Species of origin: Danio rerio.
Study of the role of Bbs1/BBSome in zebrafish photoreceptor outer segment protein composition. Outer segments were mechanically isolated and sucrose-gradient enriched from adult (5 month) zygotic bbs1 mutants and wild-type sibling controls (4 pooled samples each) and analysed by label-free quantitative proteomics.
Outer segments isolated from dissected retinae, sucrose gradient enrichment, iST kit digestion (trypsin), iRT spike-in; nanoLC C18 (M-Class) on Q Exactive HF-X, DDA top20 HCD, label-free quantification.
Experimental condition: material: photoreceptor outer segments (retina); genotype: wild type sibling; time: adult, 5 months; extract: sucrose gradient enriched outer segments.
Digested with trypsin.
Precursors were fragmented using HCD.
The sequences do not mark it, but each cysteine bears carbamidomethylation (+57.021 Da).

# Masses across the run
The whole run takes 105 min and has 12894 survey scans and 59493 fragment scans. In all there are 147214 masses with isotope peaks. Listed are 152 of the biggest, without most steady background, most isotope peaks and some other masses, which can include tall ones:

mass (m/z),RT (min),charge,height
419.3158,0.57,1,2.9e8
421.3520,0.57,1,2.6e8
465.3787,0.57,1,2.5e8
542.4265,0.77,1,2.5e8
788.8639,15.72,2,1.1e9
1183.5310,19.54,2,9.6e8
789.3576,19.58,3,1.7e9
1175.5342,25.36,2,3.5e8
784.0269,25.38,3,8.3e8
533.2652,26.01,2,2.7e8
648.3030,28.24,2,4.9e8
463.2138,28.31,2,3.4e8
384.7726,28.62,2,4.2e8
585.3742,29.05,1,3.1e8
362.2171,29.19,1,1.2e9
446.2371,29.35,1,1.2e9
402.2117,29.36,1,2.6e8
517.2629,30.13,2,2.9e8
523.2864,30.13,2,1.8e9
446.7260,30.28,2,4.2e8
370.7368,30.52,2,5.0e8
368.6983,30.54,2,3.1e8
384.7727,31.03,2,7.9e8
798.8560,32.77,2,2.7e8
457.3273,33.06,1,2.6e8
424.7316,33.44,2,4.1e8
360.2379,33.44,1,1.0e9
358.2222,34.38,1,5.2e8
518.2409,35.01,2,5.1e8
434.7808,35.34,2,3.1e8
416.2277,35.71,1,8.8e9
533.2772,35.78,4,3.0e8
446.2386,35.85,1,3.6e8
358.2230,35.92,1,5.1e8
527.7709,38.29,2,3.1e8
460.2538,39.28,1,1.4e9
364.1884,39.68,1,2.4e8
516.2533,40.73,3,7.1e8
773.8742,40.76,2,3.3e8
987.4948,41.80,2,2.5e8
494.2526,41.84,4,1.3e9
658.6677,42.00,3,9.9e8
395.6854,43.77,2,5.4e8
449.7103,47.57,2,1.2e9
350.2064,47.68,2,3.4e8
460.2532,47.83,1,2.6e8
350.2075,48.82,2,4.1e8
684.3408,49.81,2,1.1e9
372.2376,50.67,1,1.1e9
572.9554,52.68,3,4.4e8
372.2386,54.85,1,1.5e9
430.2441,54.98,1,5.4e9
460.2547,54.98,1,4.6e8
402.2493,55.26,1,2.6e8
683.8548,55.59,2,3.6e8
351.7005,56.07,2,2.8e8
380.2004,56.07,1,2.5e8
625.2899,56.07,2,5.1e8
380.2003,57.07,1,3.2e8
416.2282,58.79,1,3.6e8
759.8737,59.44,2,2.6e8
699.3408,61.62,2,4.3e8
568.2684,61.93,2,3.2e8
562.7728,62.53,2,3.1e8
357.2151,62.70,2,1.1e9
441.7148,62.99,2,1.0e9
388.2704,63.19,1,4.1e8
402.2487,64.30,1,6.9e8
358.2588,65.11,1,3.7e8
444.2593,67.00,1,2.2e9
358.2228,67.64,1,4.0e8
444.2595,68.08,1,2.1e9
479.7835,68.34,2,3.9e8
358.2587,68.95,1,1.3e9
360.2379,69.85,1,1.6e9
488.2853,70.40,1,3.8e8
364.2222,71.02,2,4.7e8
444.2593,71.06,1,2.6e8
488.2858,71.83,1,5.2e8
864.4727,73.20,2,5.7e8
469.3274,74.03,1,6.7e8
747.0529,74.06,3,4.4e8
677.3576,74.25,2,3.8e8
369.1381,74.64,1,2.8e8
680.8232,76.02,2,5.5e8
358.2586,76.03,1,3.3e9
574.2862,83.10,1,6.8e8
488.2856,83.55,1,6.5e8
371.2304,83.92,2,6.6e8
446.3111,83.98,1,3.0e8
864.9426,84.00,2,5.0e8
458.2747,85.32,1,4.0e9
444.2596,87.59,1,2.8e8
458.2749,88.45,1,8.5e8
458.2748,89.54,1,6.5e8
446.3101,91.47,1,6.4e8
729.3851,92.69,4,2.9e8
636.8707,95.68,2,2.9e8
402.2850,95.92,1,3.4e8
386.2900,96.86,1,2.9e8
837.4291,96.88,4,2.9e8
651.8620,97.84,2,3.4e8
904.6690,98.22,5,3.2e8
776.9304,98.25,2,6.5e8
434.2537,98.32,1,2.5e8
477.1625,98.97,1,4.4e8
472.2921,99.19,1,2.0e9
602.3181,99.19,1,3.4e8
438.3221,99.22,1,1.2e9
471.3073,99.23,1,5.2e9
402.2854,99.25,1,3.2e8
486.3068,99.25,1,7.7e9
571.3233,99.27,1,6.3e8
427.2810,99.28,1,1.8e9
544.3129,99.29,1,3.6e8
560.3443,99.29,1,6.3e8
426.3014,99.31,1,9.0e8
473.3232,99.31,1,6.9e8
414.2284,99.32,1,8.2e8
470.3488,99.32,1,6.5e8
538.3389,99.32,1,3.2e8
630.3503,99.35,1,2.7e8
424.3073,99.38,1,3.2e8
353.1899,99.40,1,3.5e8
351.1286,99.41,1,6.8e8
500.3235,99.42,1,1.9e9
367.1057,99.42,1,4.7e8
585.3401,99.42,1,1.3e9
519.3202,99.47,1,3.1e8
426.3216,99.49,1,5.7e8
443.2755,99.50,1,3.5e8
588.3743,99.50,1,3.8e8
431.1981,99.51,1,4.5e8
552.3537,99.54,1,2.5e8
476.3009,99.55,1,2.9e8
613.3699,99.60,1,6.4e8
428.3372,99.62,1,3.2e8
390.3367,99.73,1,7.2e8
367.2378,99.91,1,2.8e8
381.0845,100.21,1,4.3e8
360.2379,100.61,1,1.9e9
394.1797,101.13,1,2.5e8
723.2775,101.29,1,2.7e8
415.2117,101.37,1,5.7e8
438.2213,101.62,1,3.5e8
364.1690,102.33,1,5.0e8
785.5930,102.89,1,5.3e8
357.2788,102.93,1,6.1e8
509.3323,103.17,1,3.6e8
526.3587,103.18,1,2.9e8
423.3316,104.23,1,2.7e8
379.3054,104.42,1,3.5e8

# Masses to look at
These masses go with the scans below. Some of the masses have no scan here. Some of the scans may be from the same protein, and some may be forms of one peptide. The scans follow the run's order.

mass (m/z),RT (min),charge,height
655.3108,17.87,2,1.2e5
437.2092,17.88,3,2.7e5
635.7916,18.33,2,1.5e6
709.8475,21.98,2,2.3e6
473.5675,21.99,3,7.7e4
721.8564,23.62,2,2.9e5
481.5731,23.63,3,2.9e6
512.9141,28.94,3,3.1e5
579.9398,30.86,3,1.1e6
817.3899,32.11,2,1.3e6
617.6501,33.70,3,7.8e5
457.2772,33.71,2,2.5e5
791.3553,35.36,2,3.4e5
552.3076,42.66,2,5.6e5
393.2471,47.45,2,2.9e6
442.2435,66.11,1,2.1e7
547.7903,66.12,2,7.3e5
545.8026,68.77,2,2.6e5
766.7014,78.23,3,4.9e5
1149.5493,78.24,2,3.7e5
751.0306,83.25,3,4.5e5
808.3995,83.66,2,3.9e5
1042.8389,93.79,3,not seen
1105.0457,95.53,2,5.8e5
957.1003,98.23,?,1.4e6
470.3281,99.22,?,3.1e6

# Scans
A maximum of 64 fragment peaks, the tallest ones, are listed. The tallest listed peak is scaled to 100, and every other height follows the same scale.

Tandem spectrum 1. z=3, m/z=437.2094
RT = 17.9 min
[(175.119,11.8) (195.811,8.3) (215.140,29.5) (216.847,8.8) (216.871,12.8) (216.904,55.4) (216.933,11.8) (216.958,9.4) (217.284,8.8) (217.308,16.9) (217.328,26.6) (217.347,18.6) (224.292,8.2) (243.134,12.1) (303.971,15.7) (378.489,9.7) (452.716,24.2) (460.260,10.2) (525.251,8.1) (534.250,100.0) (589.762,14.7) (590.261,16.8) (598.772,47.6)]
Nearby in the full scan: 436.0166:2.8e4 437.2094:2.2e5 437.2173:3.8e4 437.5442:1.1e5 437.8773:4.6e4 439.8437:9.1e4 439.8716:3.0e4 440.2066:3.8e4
ID: LEYSQNDRER, high, 99%
Annotated peaks:
[(175.119,11.8) [y1] (195.811,8.3) [?] (215.140,29.5) [a2] (216.847,8.8) [?] (216.871,12.8) [?] (216.904,55.4) [?] (216.933,11.8) [?] (216.958,9.4) [?] (217.284,8.8) [?] (217.308,16.9) [?] (217.328,26.6) [?] (217.347,18.6) [?] (224.292,8.2) [?] (243.134,12.1) [b2] (303.971,15.7) [?] (378.489,9.7) [?] (452.716,24.2) [y7^2+] (460.260,10.2) [y3] (525.251,8.1) [y8-H2O^2+] (534.250,100.0) [y8^2+] (589.762,14.7) [y9-H2O^2+] (590.261,16.8) [y9-NH3^2+] (598.772,47.6) [y9^2+]]

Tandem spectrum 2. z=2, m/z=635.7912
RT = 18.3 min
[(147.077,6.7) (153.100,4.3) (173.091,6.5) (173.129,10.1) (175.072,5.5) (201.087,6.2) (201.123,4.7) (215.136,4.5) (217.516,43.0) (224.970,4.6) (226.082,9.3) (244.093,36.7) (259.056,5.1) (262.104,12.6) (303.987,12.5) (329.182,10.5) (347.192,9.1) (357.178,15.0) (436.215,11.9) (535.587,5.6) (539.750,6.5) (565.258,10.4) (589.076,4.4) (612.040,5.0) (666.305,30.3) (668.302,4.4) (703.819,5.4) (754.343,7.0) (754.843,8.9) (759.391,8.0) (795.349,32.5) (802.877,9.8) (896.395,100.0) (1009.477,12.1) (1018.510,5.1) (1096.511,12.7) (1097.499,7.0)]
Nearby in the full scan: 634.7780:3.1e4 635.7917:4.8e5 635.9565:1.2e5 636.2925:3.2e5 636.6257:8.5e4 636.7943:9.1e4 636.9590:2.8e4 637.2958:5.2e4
ID: SSSITETESSSR, high, 99%
Annotated peaks:
[(147.077,6.7) [a2] (153.100,4.3) [?] (173.091,6.5) [?] (173.129,10.1) [SI-CO internal] (175.072,5.5) [b2] (201.087,6.2) [?] (201.123,4.7) [SI internal] (215.136,4.5) [?] (217.516,43.0) [?] (224.970,4.6) [?] (226.082,9.3) [?] (244.093,36.7) [b3-H2O] (259.056,5.1) [?] (262.104,12.6) [b3] (303.987,12.5) [?] (329.182,10.5) [?] (347.192,9.1) [?] (357.178,15.0) [b4-H2O] (436.215,11.9) [y4] (535.587,5.6) [?] (539.750,6.5) [y10-H2O^2+] (565.258,10.4) [y5] (589.076,4.4) [?] (612.040,5.0) [?] (666.305,30.3) [y6] (668.302,4.4) [?] (703.819,5.4) [?] (754.343,7.0) [?] (754.843,8.9) [?] (759.391,8.0) [?] (795.349,32.5) [y7] (802.877,9.8) [?] (896.395,100.0) [y8] (1009.477,12.1) [y9] (1018.510,5.1) [?] (1096.511,12.7) [y10] (1097.499,7.0) [?]]

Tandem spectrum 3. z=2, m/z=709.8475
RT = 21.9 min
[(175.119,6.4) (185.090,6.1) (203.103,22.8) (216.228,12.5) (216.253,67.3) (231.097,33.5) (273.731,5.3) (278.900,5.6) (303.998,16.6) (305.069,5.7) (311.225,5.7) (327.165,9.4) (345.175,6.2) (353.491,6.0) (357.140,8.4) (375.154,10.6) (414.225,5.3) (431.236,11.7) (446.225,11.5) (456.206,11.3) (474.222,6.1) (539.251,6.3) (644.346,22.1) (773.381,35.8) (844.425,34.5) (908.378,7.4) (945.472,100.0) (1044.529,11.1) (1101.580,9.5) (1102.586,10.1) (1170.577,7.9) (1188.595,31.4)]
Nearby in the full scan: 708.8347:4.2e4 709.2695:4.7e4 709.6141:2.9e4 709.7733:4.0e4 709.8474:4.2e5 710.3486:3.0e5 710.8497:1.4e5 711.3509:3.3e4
ID: TESGVTAENVQQR, high, 99%
Annotated peaks:
[(175.119,6.4) [y1] (185.090,6.1) [?] (203.103,22.8) [a2] (216.228,12.5) [?] (216.253,67.3) [?] (231.097,33.5) [b2] (273.731,5.3) [?] (278.900,5.6) [?] (303.998,16.6) [?] (305.069,5.7) [?] (311.225,5.7) [?] (327.165,9.4) [?] (345.175,6.2) [SGVT internal] (353.491,6.0) [?] (357.140,8.4) [b4-H2O] (375.154,10.6) [b4] (414.225,5.3) [?] (431.236,11.7) [y3] (446.225,11.5) [a5] (456.206,11.3) [b5-H2O] (474.222,6.1) [b5] (539.251,6.3) [?] (644.346,22.1) [y5] (773.381,35.8) [y6] (844.425,34.5) [y7] (908.378,7.4) [?] (945.472,100.0) [y8] (1044.529,11.1) [y9] (1101.580,9.5) [y10] (1102.586,10.1) [y10 13C] (1170.577,7.9) [y11-H2O] (1188.595,31.4) [y11]]

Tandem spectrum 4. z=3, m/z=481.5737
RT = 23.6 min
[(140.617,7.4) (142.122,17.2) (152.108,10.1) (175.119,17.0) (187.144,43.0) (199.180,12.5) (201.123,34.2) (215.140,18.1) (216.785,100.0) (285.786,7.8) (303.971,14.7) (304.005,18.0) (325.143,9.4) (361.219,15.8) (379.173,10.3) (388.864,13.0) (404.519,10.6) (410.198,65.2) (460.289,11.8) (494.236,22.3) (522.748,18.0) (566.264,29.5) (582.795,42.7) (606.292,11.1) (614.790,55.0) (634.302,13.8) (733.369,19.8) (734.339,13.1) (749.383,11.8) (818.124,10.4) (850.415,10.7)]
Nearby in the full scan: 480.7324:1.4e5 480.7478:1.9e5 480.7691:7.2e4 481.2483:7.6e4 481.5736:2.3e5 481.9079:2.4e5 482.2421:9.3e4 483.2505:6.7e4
ID: LTPSGHQM[+15.9949]DVSVR, high, 99%
Annotated peaks:
[(140.617,7.4) [?] (142.122,17.2) [?] (152.108,10.1) [?] (175.119,17.0) [y1] (187.144,43.0) [a2] (199.180,12.5) [?] (201.123,34.2) [?] (215.140,18.1) [b2] (216.785,100.0) [?] (285.786,7.8) [?] (303.971,14.7) [?] (304.005,18.0) [?] (325.143,9.4) [?] (361.219,15.8) [y3] (379.173,10.3) [PSGH internal] (388.864,13.0) [?] (404.519,10.6) [?] (410.198,65.2) [y11^3+] (460.289,11.8) [y4] (494.236,22.3) [y8^2+] (522.748,18.0) [y9^2+] (566.264,29.5) [y10^2+] (582.795,42.7) [y11-CH4SO^2+] (606.292,11.1) [?] (614.790,55.0) [y11^2+] (634.302,13.8) [?] (733.369,19.8) [?] (734.339,13.1) [?] (749.383,11.8) [?] (818.124,10.4) [?] (850.415,10.7) [y7]]

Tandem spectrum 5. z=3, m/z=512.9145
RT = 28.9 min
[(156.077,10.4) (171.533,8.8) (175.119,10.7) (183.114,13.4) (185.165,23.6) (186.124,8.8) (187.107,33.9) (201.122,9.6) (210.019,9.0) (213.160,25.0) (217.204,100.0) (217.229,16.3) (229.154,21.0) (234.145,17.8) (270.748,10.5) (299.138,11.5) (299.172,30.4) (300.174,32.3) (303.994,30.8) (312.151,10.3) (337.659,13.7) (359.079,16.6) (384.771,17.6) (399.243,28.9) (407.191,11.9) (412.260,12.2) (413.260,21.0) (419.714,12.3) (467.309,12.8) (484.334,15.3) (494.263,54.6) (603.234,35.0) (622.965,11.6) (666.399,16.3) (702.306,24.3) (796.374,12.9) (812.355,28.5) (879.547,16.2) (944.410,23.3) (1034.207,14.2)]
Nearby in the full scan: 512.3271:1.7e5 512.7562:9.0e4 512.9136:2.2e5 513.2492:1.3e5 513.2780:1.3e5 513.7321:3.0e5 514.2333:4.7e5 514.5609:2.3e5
ID: DSRDEVQNVPYSK, fairly high, 90%
Annotated peaks:
[(156.077,10.4) [?] (171.533,8.8) [?] (175.119,10.7) [?] (183.114,13.4) [?] (185.165,23.6) [?] (186.124,8.8) [?] (187.107,33.9) [?] (201.122,9.6) [?] (210.019,9.0) [?] (213.160,25.0) [?] (217.204,100.0) [?] (217.229,16.3) [?] (229.154,21.0) [?] (234.145,17.8) [y2] (270.748,10.5) [?] (299.138,11.5) [?] (299.172,30.4) [?] (300.174,32.3) [?] (303.994,30.8) [?] (312.151,10.3) [?] (337.659,13.7) [?] (359.079,16.6) [?] (384.771,17.6) [?] (399.243,28.9) [?] (407.191,11.9) [?] (412.260,12.2) [?] (413.260,21.0) [?] (419.714,12.3) [?] (467.309,12.8) [?] (484.334,15.3) [?] (494.263,54.6) [y4] (603.234,35.0) [b5] (622.965,11.6) [?] (666.399,16.3) [?] (702.306,24.3) [b6] (796.374,12.9) [?] (812.355,28.5) [b7-H2O] (879.547,16.2) [?] (944.410,23.3) [b8] (1034.207,14.2) [?]]

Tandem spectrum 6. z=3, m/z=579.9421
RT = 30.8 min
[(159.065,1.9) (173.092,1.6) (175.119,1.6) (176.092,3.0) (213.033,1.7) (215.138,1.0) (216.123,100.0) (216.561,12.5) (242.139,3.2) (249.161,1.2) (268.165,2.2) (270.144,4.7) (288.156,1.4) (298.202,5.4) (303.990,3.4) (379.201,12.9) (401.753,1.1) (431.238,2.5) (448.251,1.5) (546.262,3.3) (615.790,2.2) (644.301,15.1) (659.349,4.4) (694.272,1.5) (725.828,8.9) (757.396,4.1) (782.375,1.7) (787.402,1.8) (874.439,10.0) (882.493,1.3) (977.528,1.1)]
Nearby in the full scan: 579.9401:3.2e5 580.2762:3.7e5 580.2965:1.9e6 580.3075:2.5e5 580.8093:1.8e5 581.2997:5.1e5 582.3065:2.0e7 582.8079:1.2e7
ID: SSLYGGATEDPEEARR, fairly high, 90%
Annotated peaks:
[(159.065,1.9) [?] (173.092,1.6) [?] (175.119,1.6) [y1] (176.092,3.0) [?] (213.033,1.7) [?] (215.138,1.0) [?] (216.123,100.0) [?] (216.561,12.5) [?] (242.139,3.2) [?] (249.161,1.2) [?] (268.165,2.2) [?] (270.144,4.7) [b3-H2O] (288.156,1.4) [b3] (298.202,5.4) [?] (303.990,3.4) [?] (379.201,12.9) [y6^2+] (401.753,1.1) [?] (431.238,2.5) [?] (448.251,1.5) [?] (546.262,3.3) [?] (615.790,2.2) [y11^2+] (644.301,15.1) [y12^2+] (659.349,4.4) [?] (694.272,1.5) [?] (725.828,8.9) [y13^2+] (757.396,4.1) [y6] (782.375,1.7) [y14^2+] (787.402,1.8) [?] (874.439,10.0) [?] (882.493,1.3) [?] (977.528,1.1) [?]]

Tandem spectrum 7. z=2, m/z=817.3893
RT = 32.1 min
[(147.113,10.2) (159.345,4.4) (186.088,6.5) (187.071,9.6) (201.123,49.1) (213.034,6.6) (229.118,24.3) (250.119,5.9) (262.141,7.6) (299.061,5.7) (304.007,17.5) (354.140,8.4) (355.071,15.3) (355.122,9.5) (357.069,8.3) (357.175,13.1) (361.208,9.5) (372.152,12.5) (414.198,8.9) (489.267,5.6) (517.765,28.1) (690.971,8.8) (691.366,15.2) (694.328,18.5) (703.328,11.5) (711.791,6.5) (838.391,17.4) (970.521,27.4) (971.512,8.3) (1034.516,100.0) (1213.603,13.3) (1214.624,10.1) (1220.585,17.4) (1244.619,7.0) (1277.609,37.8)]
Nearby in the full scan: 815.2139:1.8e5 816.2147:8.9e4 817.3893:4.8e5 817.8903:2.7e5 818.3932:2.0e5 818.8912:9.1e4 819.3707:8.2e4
ID: DIQGGEPVM[+15.9949]TTQVDK, high, 99%
Annotated peaks:
[(147.113,10.2) [y1] (159.345,4.4) [?] (186.088,6.5) [QG internal] (187.071,9.6) [GE internal] (201.123,49.1) [a2] (213.034,6.6) [?] (229.118,24.3) [b2] (250.119,5.9) [?] (262.141,7.6) [y2] (299.061,5.7) [?] (304.007,17.5) [?] (354.140,8.4) [?] (355.071,15.3) [?] (355.122,9.5) [?] (357.069,8.3) [?] (357.175,13.1) [b3] (361.208,9.5) [y3] (372.152,12.5) [QGGE internal] (414.198,8.9) [b4] (489.267,5.6) [y4] (517.765,28.1) [y9^2+] (690.971,8.8) [?] (691.366,15.2) [y6] (694.328,18.5) [y13-H2O^2+] (703.328,11.5) [y13^2+] (711.791,6.5) [?] (838.391,17.4) [y7] (970.521,27.4) [y9-CH4SO] (971.512,8.3) [?] (1034.516,100.0) [y9] (1213.603,13.3) [y12-CH4SO] (1214.624,10.1) [?] (1220.585,17.4) [y11] (1244.619,7.0) [?] (1277.609,37.8) [y12]]

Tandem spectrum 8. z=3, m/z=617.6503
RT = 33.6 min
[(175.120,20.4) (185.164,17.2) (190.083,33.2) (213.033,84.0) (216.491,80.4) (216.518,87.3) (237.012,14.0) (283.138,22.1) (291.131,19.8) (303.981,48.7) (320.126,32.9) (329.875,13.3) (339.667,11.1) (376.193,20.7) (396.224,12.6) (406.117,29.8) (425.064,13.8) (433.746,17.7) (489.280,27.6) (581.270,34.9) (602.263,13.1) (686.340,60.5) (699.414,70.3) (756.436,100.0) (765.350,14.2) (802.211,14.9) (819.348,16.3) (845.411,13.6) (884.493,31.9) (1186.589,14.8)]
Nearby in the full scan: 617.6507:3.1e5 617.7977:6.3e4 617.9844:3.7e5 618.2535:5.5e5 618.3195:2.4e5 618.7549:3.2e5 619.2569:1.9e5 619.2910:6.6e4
ID: LGHGSEPSTTQGPLINSR, high, 99%
Annotated peaks:
[(175.120,20.4) [y1] (185.164,17.2) [?] (190.083,33.2) [?] (213.033,84.0) [?] (216.491,80.4) [?] (216.518,87.3) [?] (237.012,14.0) [?] (283.138,22.1) [QGP internal] (291.131,19.8) [?] (303.981,48.7) [?] (320.126,32.9) [?] (329.875,13.3) [?] (339.667,11.1) [b7^2+] (376.193,20.7) [y3] (396.224,12.6) [QGPL internal] (406.117,29.8) [?] (425.064,13.8) [?] (433.746,17.7) [y8-H2O^2+] (489.280,27.6) [y4] (581.270,34.9) [b6] (602.263,13.1) [?] (686.340,60.5) [?] (699.414,70.3) [y6] (756.436,100.0) [y7] (765.350,14.2) [b8] (802.211,14.9) [?] (819.348,16.3) [?] (845.411,13.6) [?] (884.493,31.9) [y8] (1186.589,14.8) [?]]

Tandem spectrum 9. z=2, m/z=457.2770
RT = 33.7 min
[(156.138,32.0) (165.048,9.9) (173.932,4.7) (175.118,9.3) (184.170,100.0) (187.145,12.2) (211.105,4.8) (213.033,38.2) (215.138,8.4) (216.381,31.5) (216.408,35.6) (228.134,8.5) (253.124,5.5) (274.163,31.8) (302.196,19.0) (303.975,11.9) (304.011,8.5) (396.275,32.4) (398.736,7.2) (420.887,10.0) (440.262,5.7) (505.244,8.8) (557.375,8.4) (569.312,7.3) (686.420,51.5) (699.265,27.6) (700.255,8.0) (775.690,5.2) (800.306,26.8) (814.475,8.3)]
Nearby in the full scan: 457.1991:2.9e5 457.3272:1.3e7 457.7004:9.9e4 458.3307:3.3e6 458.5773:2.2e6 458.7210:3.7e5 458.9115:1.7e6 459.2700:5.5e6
ID: VQEVLGLR, fairly high, 95%
Annotated peaks:
[(156.138,32.0) [?] (165.048,9.9) [?] (173.932,4.7) [?] (175.118,9.3) [y1] (184.170,100.0) [?] (187.145,12.2) [?] (211.105,4.8) [b2-NH3] (213.033,38.2) [?] (215.138,8.4) [?] (216.381,31.5) [?] (216.408,35.6) [?] (228.134,8.5) [b2] (253.124,5.5) [?] (274.163,31.8) [?] (302.196,19.0) [?] (303.975,11.9) [?] (304.011,8.5) [?] (396.275,32.4) [?] (398.736,7.2) [y7-H2O^2+] (420.887,10.0) [?] (440.262,5.7) [?] (505.244,8.8) [?] (557.375,8.4) [y5] (569.312,7.3) [?] (686.420,51.5) [y6] (699.265,27.6) [?] (700.255,8.0) [?] (775.690,5.2) [?] (800.306,26.8) [?] (814.475,8.3) [y7]]

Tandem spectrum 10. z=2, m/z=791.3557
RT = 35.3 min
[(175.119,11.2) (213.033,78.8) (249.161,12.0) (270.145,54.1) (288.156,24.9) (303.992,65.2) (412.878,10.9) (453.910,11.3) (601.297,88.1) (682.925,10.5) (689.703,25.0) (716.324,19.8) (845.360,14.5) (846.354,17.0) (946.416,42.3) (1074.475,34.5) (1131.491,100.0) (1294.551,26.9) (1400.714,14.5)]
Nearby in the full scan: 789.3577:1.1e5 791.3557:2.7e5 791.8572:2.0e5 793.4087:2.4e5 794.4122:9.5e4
Against scan 6, the neutral mass is about 156.11 Da lighter. Shared peaks include scan 6's b3 and y1. Shifted by that mass: that scan's y6 to 601.297 (y5 here).
ID: SSLYGGATEDPEEAR, high, 99%
Annotated peaks:
[(175.119,11.2) [y1] (213.033,78.8) [?] (249.161,12.0) [?] (270.145,54.1) [b3-H2O] (288.156,24.9) [b3] (303.992,65.2) [?] (412.878,10.9) [?] (453.910,11.3) [?] (601.297,88.1) [y5] (682.925,10.5) [?] (689.703,25.0) [?] (716.324,19.8) [y6] (845.360,14.5) [y7] (846.354,17.0) [?] (946.416,42.3) [y8] (1074.475,34.5) [y10] (1131.491,100.0) [y11] (1294.551,26.9) [y12] (1400.714,14.5) [?]]

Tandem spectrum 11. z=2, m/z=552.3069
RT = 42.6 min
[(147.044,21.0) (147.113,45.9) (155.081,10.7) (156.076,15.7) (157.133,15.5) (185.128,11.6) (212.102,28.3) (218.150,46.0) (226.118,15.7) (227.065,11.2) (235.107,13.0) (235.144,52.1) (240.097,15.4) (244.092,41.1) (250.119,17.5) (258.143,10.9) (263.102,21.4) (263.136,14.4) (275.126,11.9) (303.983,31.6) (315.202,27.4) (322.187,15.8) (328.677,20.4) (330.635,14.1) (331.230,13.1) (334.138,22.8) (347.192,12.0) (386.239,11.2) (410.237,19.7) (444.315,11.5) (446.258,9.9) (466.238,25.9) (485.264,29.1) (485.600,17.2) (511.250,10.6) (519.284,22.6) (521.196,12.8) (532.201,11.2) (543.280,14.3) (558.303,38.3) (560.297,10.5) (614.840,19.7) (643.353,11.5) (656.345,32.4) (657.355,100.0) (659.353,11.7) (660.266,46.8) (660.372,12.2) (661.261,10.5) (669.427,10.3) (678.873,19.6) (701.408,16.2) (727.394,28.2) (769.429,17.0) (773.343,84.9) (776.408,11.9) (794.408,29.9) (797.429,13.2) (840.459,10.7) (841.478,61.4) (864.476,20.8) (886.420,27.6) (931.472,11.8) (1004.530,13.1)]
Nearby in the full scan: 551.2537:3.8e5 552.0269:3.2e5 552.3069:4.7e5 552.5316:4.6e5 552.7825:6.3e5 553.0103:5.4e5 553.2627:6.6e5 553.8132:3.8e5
ID: VYGDIVAAPAK, high, 99%
Annotated peaks:
[(147.044,21.0) [?] (147.113,45.9) [y1] (155.081,10.7) [?] (156.076,15.7) [?] (157.133,15.5) [?] (185.128,11.6) [?] (212.102,28.3) [?] (218.150,46.0) [y2] (226.118,15.7) [?] (227.065,11.2) [?] (235.107,13.0) [?] (235.144,52.1) [a2] (240.097,15.4) [?] (244.092,41.1) [?] (250.119,17.5) [?] (258.143,10.9) [?] (263.102,21.4) [?] (263.136,14.4) [b2] (275.126,11.9) [?] (303.983,31.6) [?] (315.202,27.4) [y3] (322.187,15.8) [?] (328.677,20.4) [?] (330.635,14.1) [?] (331.230,13.1) [?] (334.138,22.8) [?] (347.192,12.0) [?] (386.239,11.2) [y4] (410.237,19.7) [?] (444.315,11.5) [?] (446.258,9.9) [?] (466.238,25.9) [?] (485.264,29.1) [?] (485.600,17.2) [?] (511.250,10.6) [?] (519.284,22.6) [?] (521.196,12.8) [?] (532.201,11.2) [?] (543.280,14.3) [?] (558.303,38.3) [?] (560.297,10.5) [?] (614.840,19.7) [?] (643.353,11.5) [?] (656.345,32.4) [?] (657.355,100.0) [?] (659.353,11.7) [?] (660.266,46.8) [?] (660.372,12.2) [?] (661.261,10.5) [?] (669.427,10.3) [y7] (678.873,19.6) [?] (701.408,16.2) [?] (727.394,28.2) [?] (769.429,17.0) [?] (773.343,84.9) [?] (776.408,11.9) [?] (794.408,29.9) [?] (797.429,13.2) [?] (840.459,10.7) [?] (841.478,61.4) [y9] (864.476,20.8) [?] (886.420,27.6) [?] (931.472,11.8) [?] (1004.530,13.1) [y10]]

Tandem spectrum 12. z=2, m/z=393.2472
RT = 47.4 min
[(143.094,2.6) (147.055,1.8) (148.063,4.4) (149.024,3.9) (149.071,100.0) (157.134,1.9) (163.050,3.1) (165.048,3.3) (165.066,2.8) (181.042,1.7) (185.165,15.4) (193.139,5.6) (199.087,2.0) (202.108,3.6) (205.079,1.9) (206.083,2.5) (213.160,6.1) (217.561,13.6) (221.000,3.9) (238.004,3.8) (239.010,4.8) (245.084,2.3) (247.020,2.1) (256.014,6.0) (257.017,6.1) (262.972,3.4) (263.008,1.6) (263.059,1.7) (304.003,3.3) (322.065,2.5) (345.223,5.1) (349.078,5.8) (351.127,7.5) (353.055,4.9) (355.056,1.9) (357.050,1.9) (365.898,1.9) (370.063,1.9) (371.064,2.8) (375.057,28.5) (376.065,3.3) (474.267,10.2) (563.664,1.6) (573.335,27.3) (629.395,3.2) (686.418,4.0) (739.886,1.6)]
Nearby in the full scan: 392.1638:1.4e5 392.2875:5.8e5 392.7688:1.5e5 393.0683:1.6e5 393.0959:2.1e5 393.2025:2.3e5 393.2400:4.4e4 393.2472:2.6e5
ID: VLVELGR, fairly high, 95%
Annotated peaks:
[(143.094,2.6) [?] (147.055,1.8) [?] (148.063,4.4) [?] (149.024,3.9) [?] (149.071,100.0) [?] (157.134,1.9) [?] (163.050,3.1) [?] (165.048,3.3) [?] (165.066,2.8) [?] (181.042,1.7) [?] (185.165,15.4) [a2] (193.139,5.6) [?] (199.087,2.0) [?] (202.108,3.6) [?] (205.079,1.9) [?] (206.083,2.5) [?] (213.160,6.1) [b2] (217.561,13.6) [?] (221.000,3.9) [?] (238.004,3.8) [?] (239.010,4.8) [?] (245.084,2.3) [?] (247.020,2.1) [?] (256.014,6.0) [?] (257.017,6.1) [?] (262.972,3.4) [?] (263.008,1.6) [?] (263.059,1.7) [?] (304.003,3.3) [?] (322.065,2.5) [?] (345.223,5.1) [y3] (349.078,5.8) [?] (351.127,7.5) [?] (353.055,4.9) [?] (355.056,1.9) [?] (357.050,1.9) [?] (365.898,1.9) [?] (370.063,1.9) [?] (371.064,2.8) [?] (375.057,28.5) [?] (376.065,3.3) [?] (474.267,10.2) [y4] (563.664,1.6) [?] (573.335,27.3) [y5] (629.395,3.2) [?] (686.418,4.0) [y6] (739.886,1.6) [?]]

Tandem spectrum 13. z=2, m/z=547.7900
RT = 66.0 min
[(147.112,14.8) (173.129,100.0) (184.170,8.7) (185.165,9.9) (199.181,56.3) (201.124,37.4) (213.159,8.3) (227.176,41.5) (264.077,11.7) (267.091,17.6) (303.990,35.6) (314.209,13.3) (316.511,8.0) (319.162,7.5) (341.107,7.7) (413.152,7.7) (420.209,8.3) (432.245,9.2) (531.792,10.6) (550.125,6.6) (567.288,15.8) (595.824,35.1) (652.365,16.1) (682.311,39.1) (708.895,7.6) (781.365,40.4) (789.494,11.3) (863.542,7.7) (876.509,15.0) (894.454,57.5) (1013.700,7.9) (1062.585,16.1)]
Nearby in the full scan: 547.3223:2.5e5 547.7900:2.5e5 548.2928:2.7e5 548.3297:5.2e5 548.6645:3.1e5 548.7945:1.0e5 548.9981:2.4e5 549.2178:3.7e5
ID: SIIVDFTGDK, high, 99%
Annotated peaks:
[(147.112,14.8) [y1] (173.129,100.0) [a2] (184.170,8.7) [?] (185.165,9.9) [IV-CO internal] (199.181,56.3) [II-CO internal] (201.124,37.4) [b2] (213.159,8.3) [IV internal] (227.176,41.5) [II internal] (264.077,11.7) [?] (267.091,17.6) [?] (303.990,35.6) [?] (314.209,13.3) [b3] (316.511,8.0) [?] (319.162,7.5) [y3] (341.107,7.7) [?] (413.152,7.7) [?] (420.209,8.3) [y4] (432.245,9.2) [?] (531.792,10.6) [?] (550.125,6.6) [?] (567.288,15.8) [y5] (595.824,35.1) [?] (652.365,16.1) [?] (682.311,39.1) [y6] (708.895,7.6) [?] (781.365,40.4) [y7] (789.494,11.3) [?] (863.542,7.7) [?] (876.509,15.0) [?] (894.454,57.5) [y8] (1013.700,7.9) [?] (1062.585,16.1) [?]]

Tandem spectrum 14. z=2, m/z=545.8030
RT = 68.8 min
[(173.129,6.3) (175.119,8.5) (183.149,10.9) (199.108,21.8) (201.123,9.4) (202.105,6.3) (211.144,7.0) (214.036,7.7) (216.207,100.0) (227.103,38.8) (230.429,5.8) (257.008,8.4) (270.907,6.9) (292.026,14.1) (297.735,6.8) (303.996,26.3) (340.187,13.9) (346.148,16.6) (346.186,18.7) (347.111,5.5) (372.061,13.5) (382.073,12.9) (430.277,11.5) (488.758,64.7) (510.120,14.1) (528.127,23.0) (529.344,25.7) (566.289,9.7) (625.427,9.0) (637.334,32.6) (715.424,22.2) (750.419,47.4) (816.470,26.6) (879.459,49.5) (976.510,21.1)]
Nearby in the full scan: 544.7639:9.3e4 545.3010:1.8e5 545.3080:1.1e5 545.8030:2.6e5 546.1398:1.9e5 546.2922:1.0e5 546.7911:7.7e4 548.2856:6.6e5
ID: IPELAEYVR via the M+1 peak, high, 99%
Annotated peaks:
[(173.129,6.3) [?] (175.119,8.5) [y1] (183.149,10.9) [a2] (199.108,21.8) [?] (201.123,9.4) [?] (202.105,6.3) [?] (211.144,7.0) [b2] (214.036,7.7) [?] (216.207,100.0) [?] (227.103,38.8) [?] (230.429,5.8) [?] (257.008,8.4) [?] (270.907,6.9) [?] (292.026,14.1) [?] (297.735,6.8) [?] (303.996,26.3) [?] (340.187,13.9) [b3] (346.148,16.6) [?] (346.186,18.7) [?] (347.111,5.5) [?] (372.061,13.5) [?] (382.073,12.9) [?] (430.277,11.5) [?] (488.758,64.7) [y8^2+] (510.120,14.1) [?] (528.127,23.0) [?] (529.344,25.7) [?] (566.289,9.7) [y4] (625.427,9.0) [?] (637.334,32.6) [y5] (715.424,22.2) [?] (750.419,47.4) [y6] (816.470,26.6) [?] (879.459,49.5) [y7] (976.510,21.1) [y8]]

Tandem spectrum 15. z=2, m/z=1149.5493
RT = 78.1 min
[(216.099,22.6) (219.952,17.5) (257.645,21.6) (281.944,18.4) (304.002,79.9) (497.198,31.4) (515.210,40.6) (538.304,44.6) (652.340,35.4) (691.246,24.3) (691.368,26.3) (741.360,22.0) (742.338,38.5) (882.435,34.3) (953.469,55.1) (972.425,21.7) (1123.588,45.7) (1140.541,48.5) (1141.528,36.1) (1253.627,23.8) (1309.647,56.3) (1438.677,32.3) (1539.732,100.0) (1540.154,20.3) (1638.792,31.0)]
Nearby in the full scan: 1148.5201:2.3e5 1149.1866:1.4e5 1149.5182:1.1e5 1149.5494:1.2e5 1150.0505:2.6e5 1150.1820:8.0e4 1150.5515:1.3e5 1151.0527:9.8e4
ID: QSTNTQVTEGEGIATENPFFK, high, 99%
Annotated peaks:
[(216.099,22.6) [b2] (219.952,17.5) [?] (257.645,21.6) [?] (281.944,18.4) [?] (304.002,79.9) [?] (497.198,31.4) [?] (515.210,40.6) [b5-NH3] (538.304,44.6) [y4] (652.340,35.4) [y5] (691.246,24.3) [?] (691.368,26.3) [?] (741.360,22.0) [b7-H2O] (742.338,38.5) [b7-NH3] (882.435,34.3) [y7] (953.469,55.1) [y8] (972.425,21.7) [b9-NH3] (1123.588,45.7) [y10] (1140.541,48.5) [precursor-H2O^2+] (1141.528,36.1) [?] (1253.627,23.8) [?] (1309.647,56.3) [y12] (1438.677,32.3) [y13] (1539.732,100.0) [y14] (1540.154,20.3) [?] (1638.792,31.0) [y15]]

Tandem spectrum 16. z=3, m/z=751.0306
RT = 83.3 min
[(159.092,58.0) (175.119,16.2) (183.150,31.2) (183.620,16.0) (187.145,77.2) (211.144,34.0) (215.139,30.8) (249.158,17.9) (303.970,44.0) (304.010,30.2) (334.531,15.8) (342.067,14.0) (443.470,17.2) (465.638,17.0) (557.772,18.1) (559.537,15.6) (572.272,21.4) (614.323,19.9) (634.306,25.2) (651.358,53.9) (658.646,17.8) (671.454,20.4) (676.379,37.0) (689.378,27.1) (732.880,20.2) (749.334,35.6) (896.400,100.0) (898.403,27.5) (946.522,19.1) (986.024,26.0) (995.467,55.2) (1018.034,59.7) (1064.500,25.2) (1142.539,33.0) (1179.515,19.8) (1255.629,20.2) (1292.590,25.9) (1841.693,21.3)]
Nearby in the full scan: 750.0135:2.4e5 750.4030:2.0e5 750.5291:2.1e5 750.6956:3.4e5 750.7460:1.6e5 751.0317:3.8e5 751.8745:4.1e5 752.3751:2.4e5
ID: VSM[+15.9949]ELGGHAPFIVFDSADVDK via the M+1 peak, fairly high, 90%
Annotated peaks:
[(159.092,58.0) [?] (175.119,16.2) [?] (183.150,31.2) [?] (183.620,16.0) [?] (187.145,77.2) [?] (211.144,34.0) [?] (215.139,30.8) [?] (249.158,17.9) [?] (303.970,44.0) [?] (304.010,30.2) [?] (334.531,15.8) [?] (342.067,14.0) [?] (443.470,17.2) [?] (465.638,17.0) [?] (557.772,18.1) [?] (559.537,15.6) [?] (572.272,21.4) [?] (614.323,19.9) [?] (634.306,25.2) [y6] (651.358,53.9) [?] (658.646,17.8) [?] (671.454,20.4) [?] (676.379,37.0) [?] (689.378,27.1) [?] (732.880,20.2) [?] (749.334,35.6) [y7] (896.400,100.0) [y8] (898.403,27.5) [b9] (946.522,19.1) [?] (986.024,26.0) [?] (995.467,55.2) [b10] (1018.034,59.7) [?] (1064.500,25.2) [?] (1142.539,33.0) [b11] (1179.515,19.8) [?] (1255.629,20.2) [b12] (1292.590,25.9) [?] (1841.693,21.3) [?]]

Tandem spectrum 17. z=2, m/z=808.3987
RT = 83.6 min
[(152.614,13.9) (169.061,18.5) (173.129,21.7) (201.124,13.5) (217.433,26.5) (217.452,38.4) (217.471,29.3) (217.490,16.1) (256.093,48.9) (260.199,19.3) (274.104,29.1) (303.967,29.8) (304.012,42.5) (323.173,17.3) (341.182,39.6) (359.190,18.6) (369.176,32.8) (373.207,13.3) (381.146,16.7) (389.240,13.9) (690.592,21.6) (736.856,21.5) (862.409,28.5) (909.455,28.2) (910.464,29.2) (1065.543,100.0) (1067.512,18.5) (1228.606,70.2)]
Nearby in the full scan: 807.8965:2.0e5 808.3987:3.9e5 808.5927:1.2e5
ID: EGSIYGVDEYLEIK via the M+1 peak, fairly high, 90%
Annotated peaks:
[(152.614,13.9) [?] (169.061,18.5) [b2-H2O] (173.129,21.7) [SI-CO internal] (201.124,13.5) [SI internal] (217.433,26.5) [?] (217.452,38.4) [?] (217.471,29.3) [?] (217.490,16.1) [?] (256.093,48.9) [b3-H2O] (260.199,19.3) [y2] (274.104,29.1) [b3] (303.967,29.8) [?] (304.012,42.5) [?] (323.173,17.3) [?] (341.182,39.6) [?] (359.190,18.6) [?] (369.176,32.8) [b4-H2O] (373.207,13.3) [?] (381.146,16.7) [?] (389.240,13.9) [y3] (690.592,21.6) [?] (736.856,21.5) [?] (862.409,28.5) [?] (909.455,28.2) [y7] (910.464,29.2) [y7 13C] (1065.543,100.0) [y9] (1067.512,18.5) [?] (1228.606,70.2) [y10]]

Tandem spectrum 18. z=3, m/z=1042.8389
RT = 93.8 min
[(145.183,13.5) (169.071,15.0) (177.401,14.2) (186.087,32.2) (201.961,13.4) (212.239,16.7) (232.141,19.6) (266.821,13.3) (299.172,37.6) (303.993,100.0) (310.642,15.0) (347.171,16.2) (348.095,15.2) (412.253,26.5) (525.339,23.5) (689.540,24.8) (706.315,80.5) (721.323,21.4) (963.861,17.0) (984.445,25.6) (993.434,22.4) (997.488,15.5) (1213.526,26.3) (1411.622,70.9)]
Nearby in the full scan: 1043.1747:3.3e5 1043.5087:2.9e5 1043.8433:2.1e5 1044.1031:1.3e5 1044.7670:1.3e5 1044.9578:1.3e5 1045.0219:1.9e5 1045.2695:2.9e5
ID: GQIIIIEASSFPTTAGEPTGYNSASWTDGR, fairly high, 90%
Annotated peaks:
[(145.183,13.5) [?] (169.071,15.0) [?] (177.401,14.2) [?] (186.087,32.2) [b2] (201.961,13.4) [?] (212.239,16.7) [?] (232.141,19.6) [y2] (266.821,13.3) [?] (299.172,37.6) [b3] (303.993,100.0) [?] (310.642,15.0) [?] (347.171,16.2) [y3] (348.095,15.2) [?] (412.253,26.5) [b4] (525.339,23.5) [b5] (689.540,24.8) [?] (706.315,80.5) [y13^2+] (721.323,21.4) [y6] (963.861,17.0) [?] (984.445,25.6) [y19^2+] (993.434,22.4) [y9] (997.488,15.5) [?] (1213.526,26.3) [y11] (1411.622,70.9) [y13]]

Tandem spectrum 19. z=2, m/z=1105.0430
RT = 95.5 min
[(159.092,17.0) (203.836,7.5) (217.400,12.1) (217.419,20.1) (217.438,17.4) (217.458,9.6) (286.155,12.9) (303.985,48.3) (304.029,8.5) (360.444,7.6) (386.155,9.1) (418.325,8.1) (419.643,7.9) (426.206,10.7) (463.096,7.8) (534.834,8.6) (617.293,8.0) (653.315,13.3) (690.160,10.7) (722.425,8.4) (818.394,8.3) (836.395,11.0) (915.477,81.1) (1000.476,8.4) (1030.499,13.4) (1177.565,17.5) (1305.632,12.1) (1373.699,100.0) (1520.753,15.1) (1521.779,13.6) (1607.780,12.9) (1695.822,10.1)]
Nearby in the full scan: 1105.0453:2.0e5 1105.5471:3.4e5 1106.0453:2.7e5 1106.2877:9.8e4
ID: WVSAASSFPVFDPATGEEIAK, fairly high, 90%
Annotated peaks:
[(159.092,17.0) [imm W] (203.836,7.5) [?] (217.400,12.1) [?] (217.419,20.1) [?] (217.438,17.4) [?] (217.458,9.6) [?] (286.155,12.9) [b2] (303.985,48.3) [?] (304.029,8.5) [?] (360.444,7.6) [?] (386.155,9.1) [?] (418.325,8.1) [?] (419.643,7.9) [?] (426.206,10.7) [b4-H2O] (463.096,7.8) [?] (534.834,8.6) [?] (617.293,8.0) [?] (653.315,13.3) [?] (690.160,10.7) [?] (722.425,8.4) [?] (818.394,8.3) [b8-H2O] (836.395,11.0) [b8] (915.477,81.1) [y9] (1000.476,8.4) [?] (1030.499,13.4) [y10] (1177.565,17.5) [y11] (1305.632,12.1) [?] (1373.699,100.0) [y13] (1520.753,15.1) [y14] (1521.779,13.6) [?] (1607.780,12.9) [y15] (1695.822,10.1) [?]]

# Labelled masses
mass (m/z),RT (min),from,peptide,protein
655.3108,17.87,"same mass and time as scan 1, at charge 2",LEYSQNDRER,ncl
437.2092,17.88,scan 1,LEYSQNDRER,ncl
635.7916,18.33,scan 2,SSSITETESSSR,misp3
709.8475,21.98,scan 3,TESGVTAENVQQR,misp3
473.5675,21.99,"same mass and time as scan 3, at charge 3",TESGVTAENVQQR,misp3
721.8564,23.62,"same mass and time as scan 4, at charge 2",LTPSGHQM[+15.9949]DVSVR,misp3
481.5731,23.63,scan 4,LTPSGHQM[+15.9949]DVSVR,misp3
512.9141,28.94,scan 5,DSRDEVQNVPYSK,misp3
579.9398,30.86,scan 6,SSLYGGATEDPEEARR,misp3
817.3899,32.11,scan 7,DIQGGEPVM[+15.9949]TTQVDK,misp3
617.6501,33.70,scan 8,LGHGSEPSTTQGPLINSR,aldh5a1
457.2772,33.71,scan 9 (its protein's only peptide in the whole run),VQEVLGLR,tbc1d17 (rests on one peptide)
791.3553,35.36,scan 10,SSLYGGATEDPEEAR,misp3
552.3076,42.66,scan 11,VYGDIVAAPAK,aldh5a1
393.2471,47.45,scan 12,VLVELGR,misp3
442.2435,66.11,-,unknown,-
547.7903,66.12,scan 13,SIIVDFTGDK,ncl
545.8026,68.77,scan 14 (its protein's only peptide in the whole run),IPELAEYVR via the M+1 peak,Protein CutA homolog isoform X1 (A0AC58JSW2) (rests on one peptide)
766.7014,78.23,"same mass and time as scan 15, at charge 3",QSTNTQVTEGEGIATENPFFK,misp3
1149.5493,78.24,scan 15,QSTNTQVTEGEGIATENPFFK,misp3
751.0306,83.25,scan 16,VSM[+15.9949]ELGGHAPFIVFDSADVDK via the M+1 peak,aldh5a1
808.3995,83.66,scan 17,EGSIYGVDEYLEIK via the M+1 peak,aldh5a1
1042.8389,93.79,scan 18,GQIIIIEASSFPTTAGEPTGYNSASWTDGR,misp3
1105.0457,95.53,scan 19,WVSAASSFPVFDPATGEEIAK,aldh5a1
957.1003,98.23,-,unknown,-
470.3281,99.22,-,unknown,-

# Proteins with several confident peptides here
- Scans 1 and 13: 2 peptides of Nucleolin (ncl, F1R6L6). These scans cover residues 443-452 and 533-542 of its 705 residues.
- Scans 2, 3, 4, 5, 6, 7, 10, 12, 15 and 18: 10 peptides of Si:ch211-207j7.2 (misp3, A0ACD6B6X2). These scans cover residues 147-161, 219-243, 250-262, 501-507, 604-633, 655-675, 705-720 and 753-765 of its 817 residues.
- Scans 8, 11, 16, 17 and 19: 5 peptides of Succinate-semialdehyde dehydrogenase (aldh5a1, A0A0R4IIB7). These scans cover residues 57-77, 162-172, 291-311, 358-375 and 501-514 of its 522 residues.